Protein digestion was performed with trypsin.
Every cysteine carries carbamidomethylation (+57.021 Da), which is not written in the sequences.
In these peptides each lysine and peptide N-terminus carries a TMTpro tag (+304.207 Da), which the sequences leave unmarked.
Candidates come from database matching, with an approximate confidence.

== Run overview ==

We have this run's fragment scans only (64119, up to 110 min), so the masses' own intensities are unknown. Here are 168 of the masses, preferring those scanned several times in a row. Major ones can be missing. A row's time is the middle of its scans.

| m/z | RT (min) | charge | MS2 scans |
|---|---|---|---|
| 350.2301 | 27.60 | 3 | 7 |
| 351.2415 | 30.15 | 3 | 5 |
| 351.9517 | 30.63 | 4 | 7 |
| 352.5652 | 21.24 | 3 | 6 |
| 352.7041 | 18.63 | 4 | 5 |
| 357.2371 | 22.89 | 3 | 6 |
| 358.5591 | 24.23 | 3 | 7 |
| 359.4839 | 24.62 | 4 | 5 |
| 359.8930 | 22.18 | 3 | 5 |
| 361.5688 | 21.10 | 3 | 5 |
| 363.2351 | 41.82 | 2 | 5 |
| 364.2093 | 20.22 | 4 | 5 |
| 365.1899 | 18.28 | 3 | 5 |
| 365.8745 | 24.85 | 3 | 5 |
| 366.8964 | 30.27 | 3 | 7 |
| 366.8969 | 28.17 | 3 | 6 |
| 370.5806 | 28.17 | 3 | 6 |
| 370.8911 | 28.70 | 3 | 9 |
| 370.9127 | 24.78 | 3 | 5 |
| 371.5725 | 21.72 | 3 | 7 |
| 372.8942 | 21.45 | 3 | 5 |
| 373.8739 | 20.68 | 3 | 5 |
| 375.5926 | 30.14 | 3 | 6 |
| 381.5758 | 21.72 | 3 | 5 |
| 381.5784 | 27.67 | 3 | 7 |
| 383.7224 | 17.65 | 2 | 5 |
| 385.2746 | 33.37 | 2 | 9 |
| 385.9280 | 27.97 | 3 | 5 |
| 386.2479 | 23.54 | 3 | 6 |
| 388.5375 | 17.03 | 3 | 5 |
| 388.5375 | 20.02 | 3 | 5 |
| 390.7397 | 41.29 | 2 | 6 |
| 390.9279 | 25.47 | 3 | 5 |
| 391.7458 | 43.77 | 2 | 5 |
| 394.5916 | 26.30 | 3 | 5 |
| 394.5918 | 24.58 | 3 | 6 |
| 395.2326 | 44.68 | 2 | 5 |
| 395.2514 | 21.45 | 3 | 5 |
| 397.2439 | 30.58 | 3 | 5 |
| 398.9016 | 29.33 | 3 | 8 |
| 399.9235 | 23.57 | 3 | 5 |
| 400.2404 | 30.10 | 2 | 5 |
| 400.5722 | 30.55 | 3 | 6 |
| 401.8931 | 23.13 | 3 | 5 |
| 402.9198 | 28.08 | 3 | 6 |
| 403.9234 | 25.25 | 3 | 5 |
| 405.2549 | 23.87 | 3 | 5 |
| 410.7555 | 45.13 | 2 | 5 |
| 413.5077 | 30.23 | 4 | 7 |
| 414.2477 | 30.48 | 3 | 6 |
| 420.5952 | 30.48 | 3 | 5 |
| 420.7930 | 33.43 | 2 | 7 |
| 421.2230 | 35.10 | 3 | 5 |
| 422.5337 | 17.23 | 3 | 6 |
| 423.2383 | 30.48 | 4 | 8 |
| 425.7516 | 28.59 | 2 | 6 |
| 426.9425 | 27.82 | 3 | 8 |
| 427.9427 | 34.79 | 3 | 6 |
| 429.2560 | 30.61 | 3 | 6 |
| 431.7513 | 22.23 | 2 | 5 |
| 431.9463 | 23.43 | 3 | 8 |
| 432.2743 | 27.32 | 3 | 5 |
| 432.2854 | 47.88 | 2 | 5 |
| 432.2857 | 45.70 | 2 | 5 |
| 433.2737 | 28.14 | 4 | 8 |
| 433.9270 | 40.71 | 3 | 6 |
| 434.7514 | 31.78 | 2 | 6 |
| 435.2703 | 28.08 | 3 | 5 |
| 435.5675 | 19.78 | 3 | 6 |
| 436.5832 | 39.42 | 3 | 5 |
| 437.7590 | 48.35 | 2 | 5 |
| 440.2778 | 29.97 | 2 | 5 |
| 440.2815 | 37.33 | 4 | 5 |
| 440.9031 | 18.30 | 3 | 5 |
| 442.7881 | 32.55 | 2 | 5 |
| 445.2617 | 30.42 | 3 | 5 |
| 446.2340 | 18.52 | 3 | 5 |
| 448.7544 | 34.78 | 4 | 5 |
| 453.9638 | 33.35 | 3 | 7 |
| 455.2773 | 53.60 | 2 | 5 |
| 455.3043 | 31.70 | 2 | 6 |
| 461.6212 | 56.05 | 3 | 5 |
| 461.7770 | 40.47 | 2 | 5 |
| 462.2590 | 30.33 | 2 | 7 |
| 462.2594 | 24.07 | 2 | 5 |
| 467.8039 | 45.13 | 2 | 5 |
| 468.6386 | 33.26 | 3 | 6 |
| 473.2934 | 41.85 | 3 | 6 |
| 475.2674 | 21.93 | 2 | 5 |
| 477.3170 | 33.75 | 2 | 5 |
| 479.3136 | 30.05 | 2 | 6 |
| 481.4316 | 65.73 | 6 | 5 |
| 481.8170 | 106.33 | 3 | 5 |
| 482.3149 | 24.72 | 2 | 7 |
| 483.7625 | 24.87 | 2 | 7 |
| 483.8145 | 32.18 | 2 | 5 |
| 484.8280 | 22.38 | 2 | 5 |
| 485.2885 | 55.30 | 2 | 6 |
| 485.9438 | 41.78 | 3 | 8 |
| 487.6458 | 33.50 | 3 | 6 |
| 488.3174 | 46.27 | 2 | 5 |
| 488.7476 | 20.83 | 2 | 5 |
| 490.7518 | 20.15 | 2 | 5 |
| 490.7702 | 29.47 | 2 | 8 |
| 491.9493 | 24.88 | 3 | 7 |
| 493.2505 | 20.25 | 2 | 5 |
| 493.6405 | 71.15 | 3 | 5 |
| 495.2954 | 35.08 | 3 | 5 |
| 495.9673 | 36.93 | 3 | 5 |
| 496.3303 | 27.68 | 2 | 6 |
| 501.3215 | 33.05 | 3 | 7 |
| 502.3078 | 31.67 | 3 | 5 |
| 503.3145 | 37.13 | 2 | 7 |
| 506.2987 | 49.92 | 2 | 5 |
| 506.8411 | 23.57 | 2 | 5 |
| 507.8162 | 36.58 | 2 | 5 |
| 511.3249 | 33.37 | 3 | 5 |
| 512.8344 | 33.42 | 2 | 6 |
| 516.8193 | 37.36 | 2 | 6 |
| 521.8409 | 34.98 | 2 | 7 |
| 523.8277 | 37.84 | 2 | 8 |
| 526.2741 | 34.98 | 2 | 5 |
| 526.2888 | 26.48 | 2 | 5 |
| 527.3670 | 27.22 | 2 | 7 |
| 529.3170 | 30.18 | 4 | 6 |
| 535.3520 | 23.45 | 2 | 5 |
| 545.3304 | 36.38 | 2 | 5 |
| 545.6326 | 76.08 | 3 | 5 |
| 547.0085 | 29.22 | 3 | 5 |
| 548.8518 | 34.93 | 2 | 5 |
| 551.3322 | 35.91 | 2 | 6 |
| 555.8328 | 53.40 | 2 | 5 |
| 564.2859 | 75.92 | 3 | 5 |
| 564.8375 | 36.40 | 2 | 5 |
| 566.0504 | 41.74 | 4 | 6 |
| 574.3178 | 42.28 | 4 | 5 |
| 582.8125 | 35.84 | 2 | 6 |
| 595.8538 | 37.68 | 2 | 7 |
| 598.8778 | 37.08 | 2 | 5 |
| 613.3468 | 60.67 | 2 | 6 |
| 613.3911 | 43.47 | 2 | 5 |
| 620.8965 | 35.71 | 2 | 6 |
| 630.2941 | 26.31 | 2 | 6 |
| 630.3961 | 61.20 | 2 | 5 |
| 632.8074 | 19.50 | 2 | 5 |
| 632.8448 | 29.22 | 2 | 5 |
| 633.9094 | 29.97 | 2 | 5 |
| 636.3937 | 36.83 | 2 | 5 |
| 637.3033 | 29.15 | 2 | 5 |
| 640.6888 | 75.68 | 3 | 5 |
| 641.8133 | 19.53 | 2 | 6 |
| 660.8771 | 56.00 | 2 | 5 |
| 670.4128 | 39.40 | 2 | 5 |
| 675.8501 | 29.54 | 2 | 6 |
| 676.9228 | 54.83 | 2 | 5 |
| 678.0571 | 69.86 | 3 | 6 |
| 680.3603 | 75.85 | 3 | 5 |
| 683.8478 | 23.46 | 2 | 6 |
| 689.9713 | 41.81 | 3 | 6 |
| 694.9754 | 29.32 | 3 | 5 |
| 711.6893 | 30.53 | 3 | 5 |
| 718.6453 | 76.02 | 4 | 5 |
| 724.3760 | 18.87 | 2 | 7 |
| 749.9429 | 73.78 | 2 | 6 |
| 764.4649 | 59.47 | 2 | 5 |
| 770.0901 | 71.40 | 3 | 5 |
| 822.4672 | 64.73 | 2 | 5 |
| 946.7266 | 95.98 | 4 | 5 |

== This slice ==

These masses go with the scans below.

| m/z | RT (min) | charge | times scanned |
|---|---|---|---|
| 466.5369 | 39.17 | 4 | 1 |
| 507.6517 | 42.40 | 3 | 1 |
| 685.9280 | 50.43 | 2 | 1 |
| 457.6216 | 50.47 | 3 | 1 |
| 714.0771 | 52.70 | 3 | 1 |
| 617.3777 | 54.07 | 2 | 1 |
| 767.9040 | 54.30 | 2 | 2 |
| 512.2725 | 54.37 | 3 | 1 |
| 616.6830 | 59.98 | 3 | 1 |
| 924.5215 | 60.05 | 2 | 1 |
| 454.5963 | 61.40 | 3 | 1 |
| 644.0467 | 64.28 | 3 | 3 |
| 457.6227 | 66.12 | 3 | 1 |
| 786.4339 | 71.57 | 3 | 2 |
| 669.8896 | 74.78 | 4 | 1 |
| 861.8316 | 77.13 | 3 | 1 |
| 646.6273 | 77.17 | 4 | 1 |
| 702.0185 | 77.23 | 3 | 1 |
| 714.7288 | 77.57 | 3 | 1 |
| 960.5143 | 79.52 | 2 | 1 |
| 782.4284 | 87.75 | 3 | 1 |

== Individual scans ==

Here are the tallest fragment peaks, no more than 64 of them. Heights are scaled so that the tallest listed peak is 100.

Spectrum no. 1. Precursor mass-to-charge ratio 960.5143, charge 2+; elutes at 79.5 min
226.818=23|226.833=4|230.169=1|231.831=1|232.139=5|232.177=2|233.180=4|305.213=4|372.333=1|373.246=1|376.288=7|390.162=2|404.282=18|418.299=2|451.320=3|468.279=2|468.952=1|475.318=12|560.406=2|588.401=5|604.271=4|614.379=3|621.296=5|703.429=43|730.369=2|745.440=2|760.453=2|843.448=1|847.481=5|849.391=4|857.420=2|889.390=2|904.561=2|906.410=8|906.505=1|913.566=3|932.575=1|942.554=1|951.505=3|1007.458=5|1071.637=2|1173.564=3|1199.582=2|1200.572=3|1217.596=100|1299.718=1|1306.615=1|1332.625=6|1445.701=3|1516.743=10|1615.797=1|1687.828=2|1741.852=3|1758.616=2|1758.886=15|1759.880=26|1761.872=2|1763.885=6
Peaks accounted for:
232.139  y2
305.213  intact tag
376.288  a1
390.162  int(PYQ(+0.98))
404.282  b1
475.318  b2
560.406  a3
588.401  b3
604.271  y5-NH3
621.296  y5
703.429  b4
849.391  y7
889.390  y8-NH3
906.410  y8
913.566  b6
951.505  precursor-H2O^2
1007.458  y9
1071.637  b8
1199.582  y11-H2O
1200.572  y11-NH3
1217.596  y11
1299.718  b10
1332.625  y12
1445.701  y13
1516.743  y14
Top candidate: VALDPLTGPMPYQ(+0.98)GR (95%)

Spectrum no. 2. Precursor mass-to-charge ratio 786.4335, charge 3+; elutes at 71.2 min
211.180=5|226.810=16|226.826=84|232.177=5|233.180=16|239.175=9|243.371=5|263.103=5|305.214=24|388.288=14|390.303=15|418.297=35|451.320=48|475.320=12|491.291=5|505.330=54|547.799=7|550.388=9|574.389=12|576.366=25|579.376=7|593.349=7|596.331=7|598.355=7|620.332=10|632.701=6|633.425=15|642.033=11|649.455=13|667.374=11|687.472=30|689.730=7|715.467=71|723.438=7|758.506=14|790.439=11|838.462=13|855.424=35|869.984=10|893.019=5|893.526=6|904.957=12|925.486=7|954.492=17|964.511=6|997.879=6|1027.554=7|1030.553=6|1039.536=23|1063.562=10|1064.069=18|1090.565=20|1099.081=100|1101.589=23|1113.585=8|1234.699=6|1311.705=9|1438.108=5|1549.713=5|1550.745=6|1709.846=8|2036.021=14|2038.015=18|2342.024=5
Peaks accounted for: no ion series assigned
Top candidate: none found
Some peaks fit a peptide that may have been co-isolated: WEGITRPYSAEDVVK (3+, m/z 786.77): y1 451.320, y2 550.388, b2 620.332, y3 649.455, b4 790.439, y5 893.526, y9 1311.705, b12 1709.846

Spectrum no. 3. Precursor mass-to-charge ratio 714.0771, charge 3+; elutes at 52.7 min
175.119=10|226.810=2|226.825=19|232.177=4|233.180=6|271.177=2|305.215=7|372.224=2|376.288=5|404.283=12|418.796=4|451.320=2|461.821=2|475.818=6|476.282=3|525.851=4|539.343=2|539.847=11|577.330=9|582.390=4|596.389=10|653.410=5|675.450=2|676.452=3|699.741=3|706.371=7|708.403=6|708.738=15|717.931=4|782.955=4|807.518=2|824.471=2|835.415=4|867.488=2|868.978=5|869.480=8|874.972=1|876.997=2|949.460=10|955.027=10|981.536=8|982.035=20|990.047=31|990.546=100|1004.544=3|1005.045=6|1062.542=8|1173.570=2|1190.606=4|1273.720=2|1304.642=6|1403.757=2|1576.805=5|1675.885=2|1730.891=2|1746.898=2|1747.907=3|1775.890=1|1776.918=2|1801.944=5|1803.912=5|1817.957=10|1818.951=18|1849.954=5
Peaks accounted for:
175.119  y1
271.177  y2-NH3
305.215  intact tag
372.224  y3-NH3
376.288  a1
404.283  b1
418.796  b2^2
475.818  b3^2
476.282  y4
539.847  b4^2
577.330  y5
596.389  b5^2
653.410  b6^2
706.371  y6
708.403  precursor-NH3^3
708.738  precursor-NH3^3+i
717.931  b7^2
835.415  y7
867.488  b10-H2O^2
868.978  y12^2
869.480  y12^2+i
949.460  y8
1062.542  y9
1173.570  y10-NH3
1190.606  y10
1304.642  y11
Top candidate: VKNQLNEETSTLR (99%)

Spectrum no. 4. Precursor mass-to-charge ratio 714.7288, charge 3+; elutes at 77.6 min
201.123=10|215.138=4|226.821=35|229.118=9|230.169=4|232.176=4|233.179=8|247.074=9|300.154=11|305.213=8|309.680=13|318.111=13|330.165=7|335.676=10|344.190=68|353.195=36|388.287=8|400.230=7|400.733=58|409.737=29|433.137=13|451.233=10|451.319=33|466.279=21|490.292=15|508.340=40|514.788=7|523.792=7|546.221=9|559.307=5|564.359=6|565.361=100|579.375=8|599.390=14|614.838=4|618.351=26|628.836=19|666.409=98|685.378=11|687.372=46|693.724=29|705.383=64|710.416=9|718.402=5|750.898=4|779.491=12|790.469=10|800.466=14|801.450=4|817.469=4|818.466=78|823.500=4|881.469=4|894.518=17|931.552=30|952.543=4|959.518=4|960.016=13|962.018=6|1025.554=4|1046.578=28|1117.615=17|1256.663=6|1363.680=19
Peaks accounted for:
201.123  int(SI)
215.138  int(IT)
229.118  int(ID)
247.074  int(MD)
300.154  int(IDA)
305.213  intact tag
318.111  int(DAM)
330.165  int(DIT)
433.137  int(DAMD)
451.319  y1
490.292  b2
508.340  y2
565.361  y3
618.351  b3
666.409  y4
687.372  b4-H2O
705.383  b4
779.491  y5
790.469  a5
818.466  b5
894.518  y6
931.552  b6
1025.554  y7
1046.578  b7
1117.615  b8
1363.680  b10
Top candidate: GQQSIIDAMDITGGK (99%)

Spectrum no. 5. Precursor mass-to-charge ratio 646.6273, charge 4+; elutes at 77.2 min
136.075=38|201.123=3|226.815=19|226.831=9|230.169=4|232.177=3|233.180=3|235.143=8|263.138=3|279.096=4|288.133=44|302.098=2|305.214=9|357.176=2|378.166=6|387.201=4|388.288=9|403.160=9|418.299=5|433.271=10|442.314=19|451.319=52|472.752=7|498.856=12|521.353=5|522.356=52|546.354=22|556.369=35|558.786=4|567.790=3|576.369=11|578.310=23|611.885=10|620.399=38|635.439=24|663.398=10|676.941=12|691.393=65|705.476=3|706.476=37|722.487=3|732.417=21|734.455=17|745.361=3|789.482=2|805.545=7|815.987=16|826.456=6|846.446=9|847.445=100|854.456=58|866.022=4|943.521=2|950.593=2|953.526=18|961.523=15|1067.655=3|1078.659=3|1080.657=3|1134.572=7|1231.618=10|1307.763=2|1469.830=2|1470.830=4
Peaks accounted for:
136.075  immonium Y
235.143  int(YV-CO)
263.138  int(YV)
279.096  int(YD)
305.214  intact tag
357.176  int(DIQ)
378.166  int(VYD)
442.314  y2^2
451.319  y1
498.856  y3^2
556.369  y4^2
578.310  b3
611.885  y5-NH3^2
620.399  y5^2
663.398  a4
676.941  y6^2
691.393  b4
734.455  y7^2
789.482  int(QDLK)
815.987  y8^2
854.456  b5
953.526  b6
1231.618  b8
Top candidate: ESGLYVYDIQDLKK (99%)

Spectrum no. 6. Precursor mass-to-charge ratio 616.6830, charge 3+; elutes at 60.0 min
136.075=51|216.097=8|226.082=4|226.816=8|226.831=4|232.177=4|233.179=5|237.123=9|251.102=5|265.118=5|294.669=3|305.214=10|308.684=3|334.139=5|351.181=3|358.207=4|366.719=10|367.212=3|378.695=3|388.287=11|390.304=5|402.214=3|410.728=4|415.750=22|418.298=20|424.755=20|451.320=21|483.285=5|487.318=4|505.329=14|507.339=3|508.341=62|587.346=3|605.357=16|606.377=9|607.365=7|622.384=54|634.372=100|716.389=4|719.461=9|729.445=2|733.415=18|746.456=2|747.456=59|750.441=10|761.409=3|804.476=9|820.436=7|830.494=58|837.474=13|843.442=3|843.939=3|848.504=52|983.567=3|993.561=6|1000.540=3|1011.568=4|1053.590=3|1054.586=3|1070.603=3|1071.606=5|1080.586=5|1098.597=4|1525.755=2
Peaks accounted for:
136.075  immonium Y
216.097  int(SQ)
237.123  int(TY-CO)
251.102  int(YS)
265.118  int(TY)
305.214  intact tag
367.212  y4-NH3^2
390.304  a1
410.728  y5-NH3^2
418.298  b1
451.320  y1
487.318  b2-H2O
505.329  b2
508.341  y2
605.357  y3-NH3
606.377  a3
622.384  y3
634.372  b3
719.461  a4
729.445  b4-H2O
733.415  y4-NH3
747.456  b4
750.441  y4
830.494  b5-H2O
837.474  y5
848.504  b5
983.567  a6
993.561  b6-H2O
1000.540  y6
1011.568  b6
1070.603  a7
1080.586  b7-H2O
1098.597  b7
Top candidate: LSEITYSQNGK (99%)

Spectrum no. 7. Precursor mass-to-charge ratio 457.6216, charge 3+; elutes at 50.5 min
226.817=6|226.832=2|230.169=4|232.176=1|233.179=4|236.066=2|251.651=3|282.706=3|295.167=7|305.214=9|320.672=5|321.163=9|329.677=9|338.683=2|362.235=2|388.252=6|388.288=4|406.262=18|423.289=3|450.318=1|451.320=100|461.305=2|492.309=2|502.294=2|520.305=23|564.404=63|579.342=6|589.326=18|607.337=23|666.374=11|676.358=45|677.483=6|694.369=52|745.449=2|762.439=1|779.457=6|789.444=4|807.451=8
Peaks accounted for:
282.706  y2^2
305.214  intact tag
406.262  b1
451.320  y1
492.309  a2
502.294  b2-H2O
520.305  b2
564.404  y2
579.342  a3
589.326  b3-H2O
607.337  b3
666.374  a4
676.358  b4-H2O
677.483  y3
694.369  b4
779.457  a5
789.444  b5-H2O
807.451  b5
Top candidate: TNSSIIK (98%)

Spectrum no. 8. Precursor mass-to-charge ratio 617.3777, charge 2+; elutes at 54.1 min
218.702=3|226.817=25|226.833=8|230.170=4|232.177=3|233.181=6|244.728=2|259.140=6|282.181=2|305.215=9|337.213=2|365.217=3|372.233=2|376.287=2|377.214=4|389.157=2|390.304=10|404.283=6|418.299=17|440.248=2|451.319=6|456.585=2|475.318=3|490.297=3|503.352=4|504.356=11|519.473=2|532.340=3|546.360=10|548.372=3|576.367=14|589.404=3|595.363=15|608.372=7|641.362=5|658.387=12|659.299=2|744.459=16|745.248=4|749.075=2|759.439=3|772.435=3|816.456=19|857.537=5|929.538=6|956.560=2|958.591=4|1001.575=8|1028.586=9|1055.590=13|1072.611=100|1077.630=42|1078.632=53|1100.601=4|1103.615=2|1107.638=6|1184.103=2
Peaks accounted for:
259.140  y2-NH3
282.181  int(PAL)
305.215  intact tag
377.214  y3
390.304  a1
418.299  b1
475.318  b2
490.297  y4
548.372  a3
576.367  b3
608.372  precursor-H2O^2
641.362  y6-NH3
658.387  y6
744.459  b5
759.439  y7
816.456  y8
857.537  b6
958.591  b7
Top candidate: IGTPALTTR (99%)

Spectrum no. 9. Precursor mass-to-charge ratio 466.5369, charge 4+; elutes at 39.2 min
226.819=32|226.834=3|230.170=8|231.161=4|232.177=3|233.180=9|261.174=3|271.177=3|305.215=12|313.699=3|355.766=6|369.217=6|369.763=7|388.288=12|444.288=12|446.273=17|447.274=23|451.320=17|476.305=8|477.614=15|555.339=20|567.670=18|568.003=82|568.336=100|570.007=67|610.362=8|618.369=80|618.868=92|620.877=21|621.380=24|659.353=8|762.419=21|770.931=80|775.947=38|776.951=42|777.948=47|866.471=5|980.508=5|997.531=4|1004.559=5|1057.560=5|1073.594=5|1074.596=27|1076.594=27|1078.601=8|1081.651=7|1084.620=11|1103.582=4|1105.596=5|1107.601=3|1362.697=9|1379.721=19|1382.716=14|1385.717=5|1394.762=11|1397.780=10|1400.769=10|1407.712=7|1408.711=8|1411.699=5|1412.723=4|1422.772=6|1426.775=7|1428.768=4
Peaks accounted for:
231.161  b1^2
305.215  intact tag
369.217  b3^2
451.320  y1
555.339  y4-NH3^2
866.471  b4
980.508  b5
Top candidate: RFEENKK (90%)

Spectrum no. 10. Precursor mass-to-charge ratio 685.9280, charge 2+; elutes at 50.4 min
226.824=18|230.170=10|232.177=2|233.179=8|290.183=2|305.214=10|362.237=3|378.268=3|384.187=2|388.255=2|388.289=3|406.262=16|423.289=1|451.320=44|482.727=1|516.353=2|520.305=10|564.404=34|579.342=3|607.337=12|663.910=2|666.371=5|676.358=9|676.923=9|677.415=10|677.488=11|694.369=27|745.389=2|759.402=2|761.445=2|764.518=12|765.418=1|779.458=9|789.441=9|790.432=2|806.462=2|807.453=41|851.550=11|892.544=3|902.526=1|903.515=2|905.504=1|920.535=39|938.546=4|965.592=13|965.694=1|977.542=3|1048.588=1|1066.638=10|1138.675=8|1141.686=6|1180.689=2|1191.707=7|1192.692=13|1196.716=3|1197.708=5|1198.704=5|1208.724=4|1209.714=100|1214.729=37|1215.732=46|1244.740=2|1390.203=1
The same neutral mass as scan 7, at another charge and at about the same time. Recurring here: scan 7's b1, b2, b3, b4, b5, y1, y2 and y3.
Peaks accounted for:
305.214  intact tag
378.268  a1
406.262  b1
451.320  y1
520.305  b2
564.404  y2
579.342  a3
607.337  b3
666.371  a4
676.358  b4-H2O
676.923  precursor-H2O^2
677.415  precursor-NH3^2
677.488  y3
694.369  b4
764.518  y4
779.458  a5
789.441  b5-H2O
790.432  b5-NH3
807.453  b5
851.550  y5
892.544  a6
902.526  b6-H2O
903.515  b6-NH3
920.535  b6
965.592  y6
Top candidate: TNSSIIK (99%)

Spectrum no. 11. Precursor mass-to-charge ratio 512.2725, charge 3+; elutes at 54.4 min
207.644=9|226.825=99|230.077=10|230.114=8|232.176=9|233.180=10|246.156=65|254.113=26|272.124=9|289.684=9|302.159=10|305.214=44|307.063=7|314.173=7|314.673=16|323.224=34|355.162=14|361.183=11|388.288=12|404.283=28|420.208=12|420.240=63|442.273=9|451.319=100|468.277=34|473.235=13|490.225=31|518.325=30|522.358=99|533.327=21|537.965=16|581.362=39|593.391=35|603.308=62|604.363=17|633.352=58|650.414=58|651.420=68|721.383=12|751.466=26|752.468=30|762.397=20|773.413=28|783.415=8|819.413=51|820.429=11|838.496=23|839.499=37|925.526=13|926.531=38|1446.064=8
Peaks accounted for:
246.156  y2
302.159  y5^2
305.214  intact tag
361.183  y3
404.283  b1
490.225  y4
518.325  b2
603.308  y5
633.352  b3
762.397  b4
773.413  y7
819.413  b5
Top candidate: VNDEGIIEDAR (99%)

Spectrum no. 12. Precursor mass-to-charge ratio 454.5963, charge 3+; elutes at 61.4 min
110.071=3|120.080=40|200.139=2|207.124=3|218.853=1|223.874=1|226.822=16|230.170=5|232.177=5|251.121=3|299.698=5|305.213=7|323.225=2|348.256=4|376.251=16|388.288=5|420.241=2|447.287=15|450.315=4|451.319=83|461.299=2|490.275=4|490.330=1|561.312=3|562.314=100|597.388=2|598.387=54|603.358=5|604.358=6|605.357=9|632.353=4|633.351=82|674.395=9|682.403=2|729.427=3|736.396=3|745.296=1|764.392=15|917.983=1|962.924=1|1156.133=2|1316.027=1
Peaks accounted for:
120.080  immonium F
299.698  y2^2
305.213  intact tag
348.256  a1
376.251  b1
447.287  b2
451.319  y1
562.314  b3
598.387  y2
605.357  a4
633.351  b4
729.427  y3
736.396  a5
764.392  b5
Top candidate: AADAMFK (99%)

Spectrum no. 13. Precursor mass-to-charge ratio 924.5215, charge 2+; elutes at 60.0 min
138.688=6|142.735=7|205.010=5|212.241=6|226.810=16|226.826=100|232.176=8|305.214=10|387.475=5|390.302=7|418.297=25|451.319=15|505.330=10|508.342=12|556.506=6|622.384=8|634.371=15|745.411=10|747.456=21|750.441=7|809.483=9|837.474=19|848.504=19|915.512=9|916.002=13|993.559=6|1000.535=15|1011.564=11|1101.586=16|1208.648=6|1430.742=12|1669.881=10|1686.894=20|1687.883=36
The same neutral mass as scan 6, in a different charge state and at about the same time. The peaks in common include scan 6's b5, b6, y1, y2, y3, y4, y5 and y6.
Peaks accounted for:
305.214  intact tag
390.302  a1
418.297  b1
451.319  y1
505.330  b2
508.342  y2
622.384  y3
634.371  b3
747.456  b4
750.441  y4
837.474  y5
848.504  b5
915.512  precursor-H2O^2
916.002  precursor-NH3^2
993.559  b6-H2O
1000.535  y6
1011.564  b6
1101.586  y7
1208.648  b8-H2O
1430.742  y10
Top candidate: LSEITYSQNGK (99%)

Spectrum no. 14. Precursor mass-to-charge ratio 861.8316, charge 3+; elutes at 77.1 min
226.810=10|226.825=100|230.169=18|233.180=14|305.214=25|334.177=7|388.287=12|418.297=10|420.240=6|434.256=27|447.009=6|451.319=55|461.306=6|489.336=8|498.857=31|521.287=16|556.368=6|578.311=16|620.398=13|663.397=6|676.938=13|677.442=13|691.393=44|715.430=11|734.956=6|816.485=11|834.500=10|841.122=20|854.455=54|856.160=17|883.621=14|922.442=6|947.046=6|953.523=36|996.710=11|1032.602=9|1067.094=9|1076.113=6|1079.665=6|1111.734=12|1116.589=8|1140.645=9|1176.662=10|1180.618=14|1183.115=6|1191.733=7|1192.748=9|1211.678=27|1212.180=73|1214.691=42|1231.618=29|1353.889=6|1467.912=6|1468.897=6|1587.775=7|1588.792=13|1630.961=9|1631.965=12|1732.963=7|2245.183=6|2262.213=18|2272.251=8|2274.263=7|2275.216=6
The same neutral mass as scan 5, in a different charge state and at about the same time. The peaks in common include that scan's b5, b6, b8, y1, y3^2, y4^2, y5^2 and y6^2.
Peaks accounted for:
305.214  intact tag
334.177  int(GLY)
434.256  b1
451.319  y1
498.857  y3^2
521.287  b2
556.368  y4^2
578.311  b3
620.398  y5^2
663.397  a4
676.938  y6^2
677.442  y6^2+i
691.393  b4
854.455  b5
856.160  precursor-NH3^3
883.621  y2
947.046  y10^2
953.523  b6
996.710  y3
1067.094  b13^2
1111.734  y4
1116.589  b7
1231.618  b8
1467.912  y7
1587.775  b11
1630.961  y8
1631.965  y8+i
Top candidate: ESGLYVYDIQDLKK (99%)

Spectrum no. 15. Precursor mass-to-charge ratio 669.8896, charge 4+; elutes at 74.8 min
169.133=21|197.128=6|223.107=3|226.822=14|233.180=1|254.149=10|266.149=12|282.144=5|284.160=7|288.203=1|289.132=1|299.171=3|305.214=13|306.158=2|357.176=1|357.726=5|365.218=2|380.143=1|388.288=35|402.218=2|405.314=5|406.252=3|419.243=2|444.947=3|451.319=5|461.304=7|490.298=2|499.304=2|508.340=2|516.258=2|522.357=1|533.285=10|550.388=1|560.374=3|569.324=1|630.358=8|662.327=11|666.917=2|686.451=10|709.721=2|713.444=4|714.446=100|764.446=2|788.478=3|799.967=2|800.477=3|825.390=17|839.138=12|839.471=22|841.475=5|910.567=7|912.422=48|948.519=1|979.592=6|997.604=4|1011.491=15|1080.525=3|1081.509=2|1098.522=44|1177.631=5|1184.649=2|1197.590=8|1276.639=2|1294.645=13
Peaks accounted for:
305.214  intact tag
444.947  y8^3
451.319  y1
550.388  y2
560.374  b3
630.358  y13^3
666.917  y8^2
709.721  b16^3
764.446  y10-NH3^2
788.478  b5
799.967  y11-NH3^2
948.519  b6
Top candidate: AALIDCLAPDRRVEIEVK (90%)

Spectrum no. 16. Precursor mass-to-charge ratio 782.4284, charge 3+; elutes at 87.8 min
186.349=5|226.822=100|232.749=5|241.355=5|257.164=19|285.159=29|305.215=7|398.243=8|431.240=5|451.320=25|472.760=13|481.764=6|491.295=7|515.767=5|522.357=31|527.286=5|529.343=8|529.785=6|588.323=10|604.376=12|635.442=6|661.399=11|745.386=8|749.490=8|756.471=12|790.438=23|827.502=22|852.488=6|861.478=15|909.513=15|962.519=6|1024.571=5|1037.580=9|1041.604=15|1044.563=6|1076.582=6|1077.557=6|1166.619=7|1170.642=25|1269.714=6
Peaks accounted for:
305.215  intact tag
491.295  b1
529.343  y4
604.376  b2
661.399  b3
756.471  y6
790.438  b4
827.502  y7
861.478  b5
962.519  b6
1024.571  y9-NH3
1041.604  y9
1076.582  b7
1170.642  y10
1269.714  y11
Top candidate: WLGEATNVEDVANIQILR (95%); alternatively WLGEATNVDEVANIQILR (5%)
Different peptides fit this precursor.

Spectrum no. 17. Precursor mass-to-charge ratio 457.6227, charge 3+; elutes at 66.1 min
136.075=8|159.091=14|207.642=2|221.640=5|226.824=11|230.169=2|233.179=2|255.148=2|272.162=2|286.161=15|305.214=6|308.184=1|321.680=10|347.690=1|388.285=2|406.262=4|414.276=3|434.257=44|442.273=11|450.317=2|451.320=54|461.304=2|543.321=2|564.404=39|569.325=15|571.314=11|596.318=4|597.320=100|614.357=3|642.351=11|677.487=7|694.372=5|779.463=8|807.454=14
The same precursor as scan 7, but 16 min later. The peaks in common include scan 7's b1, b4, b5, y1, y2 and y3.
Peaks accounted for:
305.214  intact tag
406.262  b1
451.320  y1
564.404  y2
677.487  y3
694.372  b4
779.463  a5
807.454  b5
Top candidate: TNSSIIK (95%)

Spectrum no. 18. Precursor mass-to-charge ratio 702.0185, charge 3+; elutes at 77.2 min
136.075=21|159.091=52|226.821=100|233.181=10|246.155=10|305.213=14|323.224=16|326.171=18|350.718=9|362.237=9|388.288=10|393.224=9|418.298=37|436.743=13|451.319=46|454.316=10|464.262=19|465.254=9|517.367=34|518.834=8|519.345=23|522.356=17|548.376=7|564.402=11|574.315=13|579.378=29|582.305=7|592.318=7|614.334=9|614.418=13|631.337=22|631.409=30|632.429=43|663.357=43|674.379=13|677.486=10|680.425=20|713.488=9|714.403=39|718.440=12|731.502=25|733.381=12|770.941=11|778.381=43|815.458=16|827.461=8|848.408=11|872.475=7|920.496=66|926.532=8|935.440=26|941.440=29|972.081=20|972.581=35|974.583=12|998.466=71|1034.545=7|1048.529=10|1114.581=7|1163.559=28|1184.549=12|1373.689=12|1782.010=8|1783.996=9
Peaks accounted for:
136.075  immonium Y
159.091  immonium W
246.155  y2
305.213  intact tag
393.224  y3
418.298  b1
464.262  y4
517.367  b2
592.318  y5
631.409  b3
663.357  y6
718.440  b4
778.381  y7
920.496  b6
941.440  y8
998.466  y9
1184.549  y10
Top candidate: LVNSSDWGYDAQAFAR (99%)
Probable co-eluting peptide: GPDGALGGANLGTSDLLYM(+15.99)TGAK (4+, m/z 701.63): y1 451.319, y2 522.356, b3 574.315, y3 579.378, b4 631.337, y4 680.425, b6 815.458, y5 827.461, b7 872.475, b10 1114.581

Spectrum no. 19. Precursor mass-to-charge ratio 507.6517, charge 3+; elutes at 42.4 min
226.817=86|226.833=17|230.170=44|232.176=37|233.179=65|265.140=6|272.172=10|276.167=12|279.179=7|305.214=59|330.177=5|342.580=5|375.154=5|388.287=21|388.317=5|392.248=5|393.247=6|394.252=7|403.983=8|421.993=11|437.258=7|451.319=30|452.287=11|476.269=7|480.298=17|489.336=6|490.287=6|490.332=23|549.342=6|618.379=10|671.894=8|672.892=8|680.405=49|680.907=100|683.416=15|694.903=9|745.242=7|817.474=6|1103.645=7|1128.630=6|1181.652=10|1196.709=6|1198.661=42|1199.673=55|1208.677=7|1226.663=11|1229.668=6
Peaks accounted for:
272.172  y2
305.214  intact tag
452.287  y5^2
489.336  b2
618.379  b3
817.474  b5
1103.645  y7
Top candidate: LAQ(+0.98)AQKPR (50%); alternatively other (50%)

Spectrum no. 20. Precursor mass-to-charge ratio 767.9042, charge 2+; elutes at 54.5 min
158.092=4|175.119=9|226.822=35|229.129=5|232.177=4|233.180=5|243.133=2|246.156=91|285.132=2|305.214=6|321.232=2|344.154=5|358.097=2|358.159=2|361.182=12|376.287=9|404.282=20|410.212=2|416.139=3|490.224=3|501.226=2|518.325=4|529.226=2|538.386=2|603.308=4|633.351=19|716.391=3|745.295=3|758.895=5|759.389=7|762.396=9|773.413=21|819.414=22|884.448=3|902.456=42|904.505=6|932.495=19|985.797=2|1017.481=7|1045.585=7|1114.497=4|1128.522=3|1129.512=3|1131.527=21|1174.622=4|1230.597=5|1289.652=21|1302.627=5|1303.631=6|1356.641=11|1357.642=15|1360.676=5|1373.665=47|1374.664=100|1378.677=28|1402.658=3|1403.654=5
The same neutral mass as scan 11, at another charge and at about the same time. The peaks in common include that scan's b3, b4, b5, y2, y3, y4, y5 and y7.
Peaks accounted for:
158.092  y1-NH3
175.119  y1
229.129  y2-NH3
243.133  int(IE)
246.156  y2
305.214  intact tag
344.154  y3-NH3
358.159  int(IED)
361.182  y3
376.287  a1
404.282  b1
416.139  int(NDEG)
490.224  y4
518.325  b2
603.308  y5
633.351  b3
716.391  y6
758.895  precursor-H2O^2
759.389  precursor-NH3^2
762.396  b4
773.413  y7
819.414  b5
884.448  y8-H2O
902.456  y8
904.505  a6
932.495  b6
1017.481  y9
1045.585  b7
1114.497  y10-NH3
1131.527  y10
1174.622  b8
1289.652  b9
Top candidate: VNDEGIIEDAR (99%)

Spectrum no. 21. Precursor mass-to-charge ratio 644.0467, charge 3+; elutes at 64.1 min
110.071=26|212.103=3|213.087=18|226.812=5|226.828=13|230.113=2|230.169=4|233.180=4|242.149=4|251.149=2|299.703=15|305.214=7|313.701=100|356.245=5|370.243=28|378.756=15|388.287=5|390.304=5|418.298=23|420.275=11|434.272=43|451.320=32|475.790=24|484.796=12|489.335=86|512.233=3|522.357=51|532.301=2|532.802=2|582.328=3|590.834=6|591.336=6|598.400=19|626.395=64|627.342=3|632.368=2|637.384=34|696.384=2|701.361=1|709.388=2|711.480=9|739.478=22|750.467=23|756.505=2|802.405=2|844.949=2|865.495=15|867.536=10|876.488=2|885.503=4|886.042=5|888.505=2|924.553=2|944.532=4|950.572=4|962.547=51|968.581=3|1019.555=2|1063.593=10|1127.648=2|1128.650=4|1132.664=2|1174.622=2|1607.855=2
Peaks accounted for:
110.071  immonium H
212.103  int(QT-H2O)
213.087  int(PD)
230.113  int(QT)
242.149  int(LQ)
251.149  int(HL)
305.214  intact tag
313.701  b3^2
370.243  b4^2
390.304  a1
418.298  b1
434.272  b5^2
451.320  y1
475.790  b6-H2O^2
484.796  b6^2
489.335  b2
512.233  int(PDLDA)
522.357  y2
532.301  y7^2
532.802  y7^2+i
582.328  b8-NH3^2
590.834  b8^2
591.336  b8^2+i
598.400  a3
626.395  b3
637.384  y3
696.384  b10-NH3^2
711.480  a4
739.478  b4
750.467  y4
865.495  y5
867.536  b5
944.532  y6-H2O
950.572  b6-H2O
962.547  y6
968.581  b6
1063.593  y7
1174.622  y8-NH3
Top candidate: LAHLQTPDLDAK (99%)

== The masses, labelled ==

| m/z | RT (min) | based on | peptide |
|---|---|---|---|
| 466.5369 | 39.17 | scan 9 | RFEENKK |
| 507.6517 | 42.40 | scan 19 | LAQ(+0.98)AQKPR (uncertain) |
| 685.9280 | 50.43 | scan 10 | TNSSIIK |
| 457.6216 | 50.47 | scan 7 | TNSSIIK |
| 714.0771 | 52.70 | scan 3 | VKNQLNEETSTLR |
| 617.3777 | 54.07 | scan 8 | IGTPALTTR |
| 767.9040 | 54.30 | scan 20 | VNDEGIIEDAR |
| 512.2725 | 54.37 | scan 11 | VNDEGIIEDAR |
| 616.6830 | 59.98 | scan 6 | LSEITYSQNGK |
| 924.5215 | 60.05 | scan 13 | LSEITYSQNGK |
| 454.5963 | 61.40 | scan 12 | AADAMFK |
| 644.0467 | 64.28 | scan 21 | LAHLQTPDLDAK |
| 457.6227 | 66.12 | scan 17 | TNSSIIK |
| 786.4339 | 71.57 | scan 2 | unlabelled |
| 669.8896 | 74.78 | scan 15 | AALIDCLAPDRRVEIEVK |
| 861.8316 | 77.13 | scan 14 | ESGLYVYDIQDLKK |
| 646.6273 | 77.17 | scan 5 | ESGLYVYDIQDLKK |
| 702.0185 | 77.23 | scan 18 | LVNSSDWGYDAQAFAR |
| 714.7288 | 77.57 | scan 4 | GQQSIIDAMDITGGK |
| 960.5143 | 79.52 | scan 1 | VALDPLTGPMPYQ(+0.98)GR |
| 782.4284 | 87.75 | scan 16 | WLGEATNVEDVANIQILR |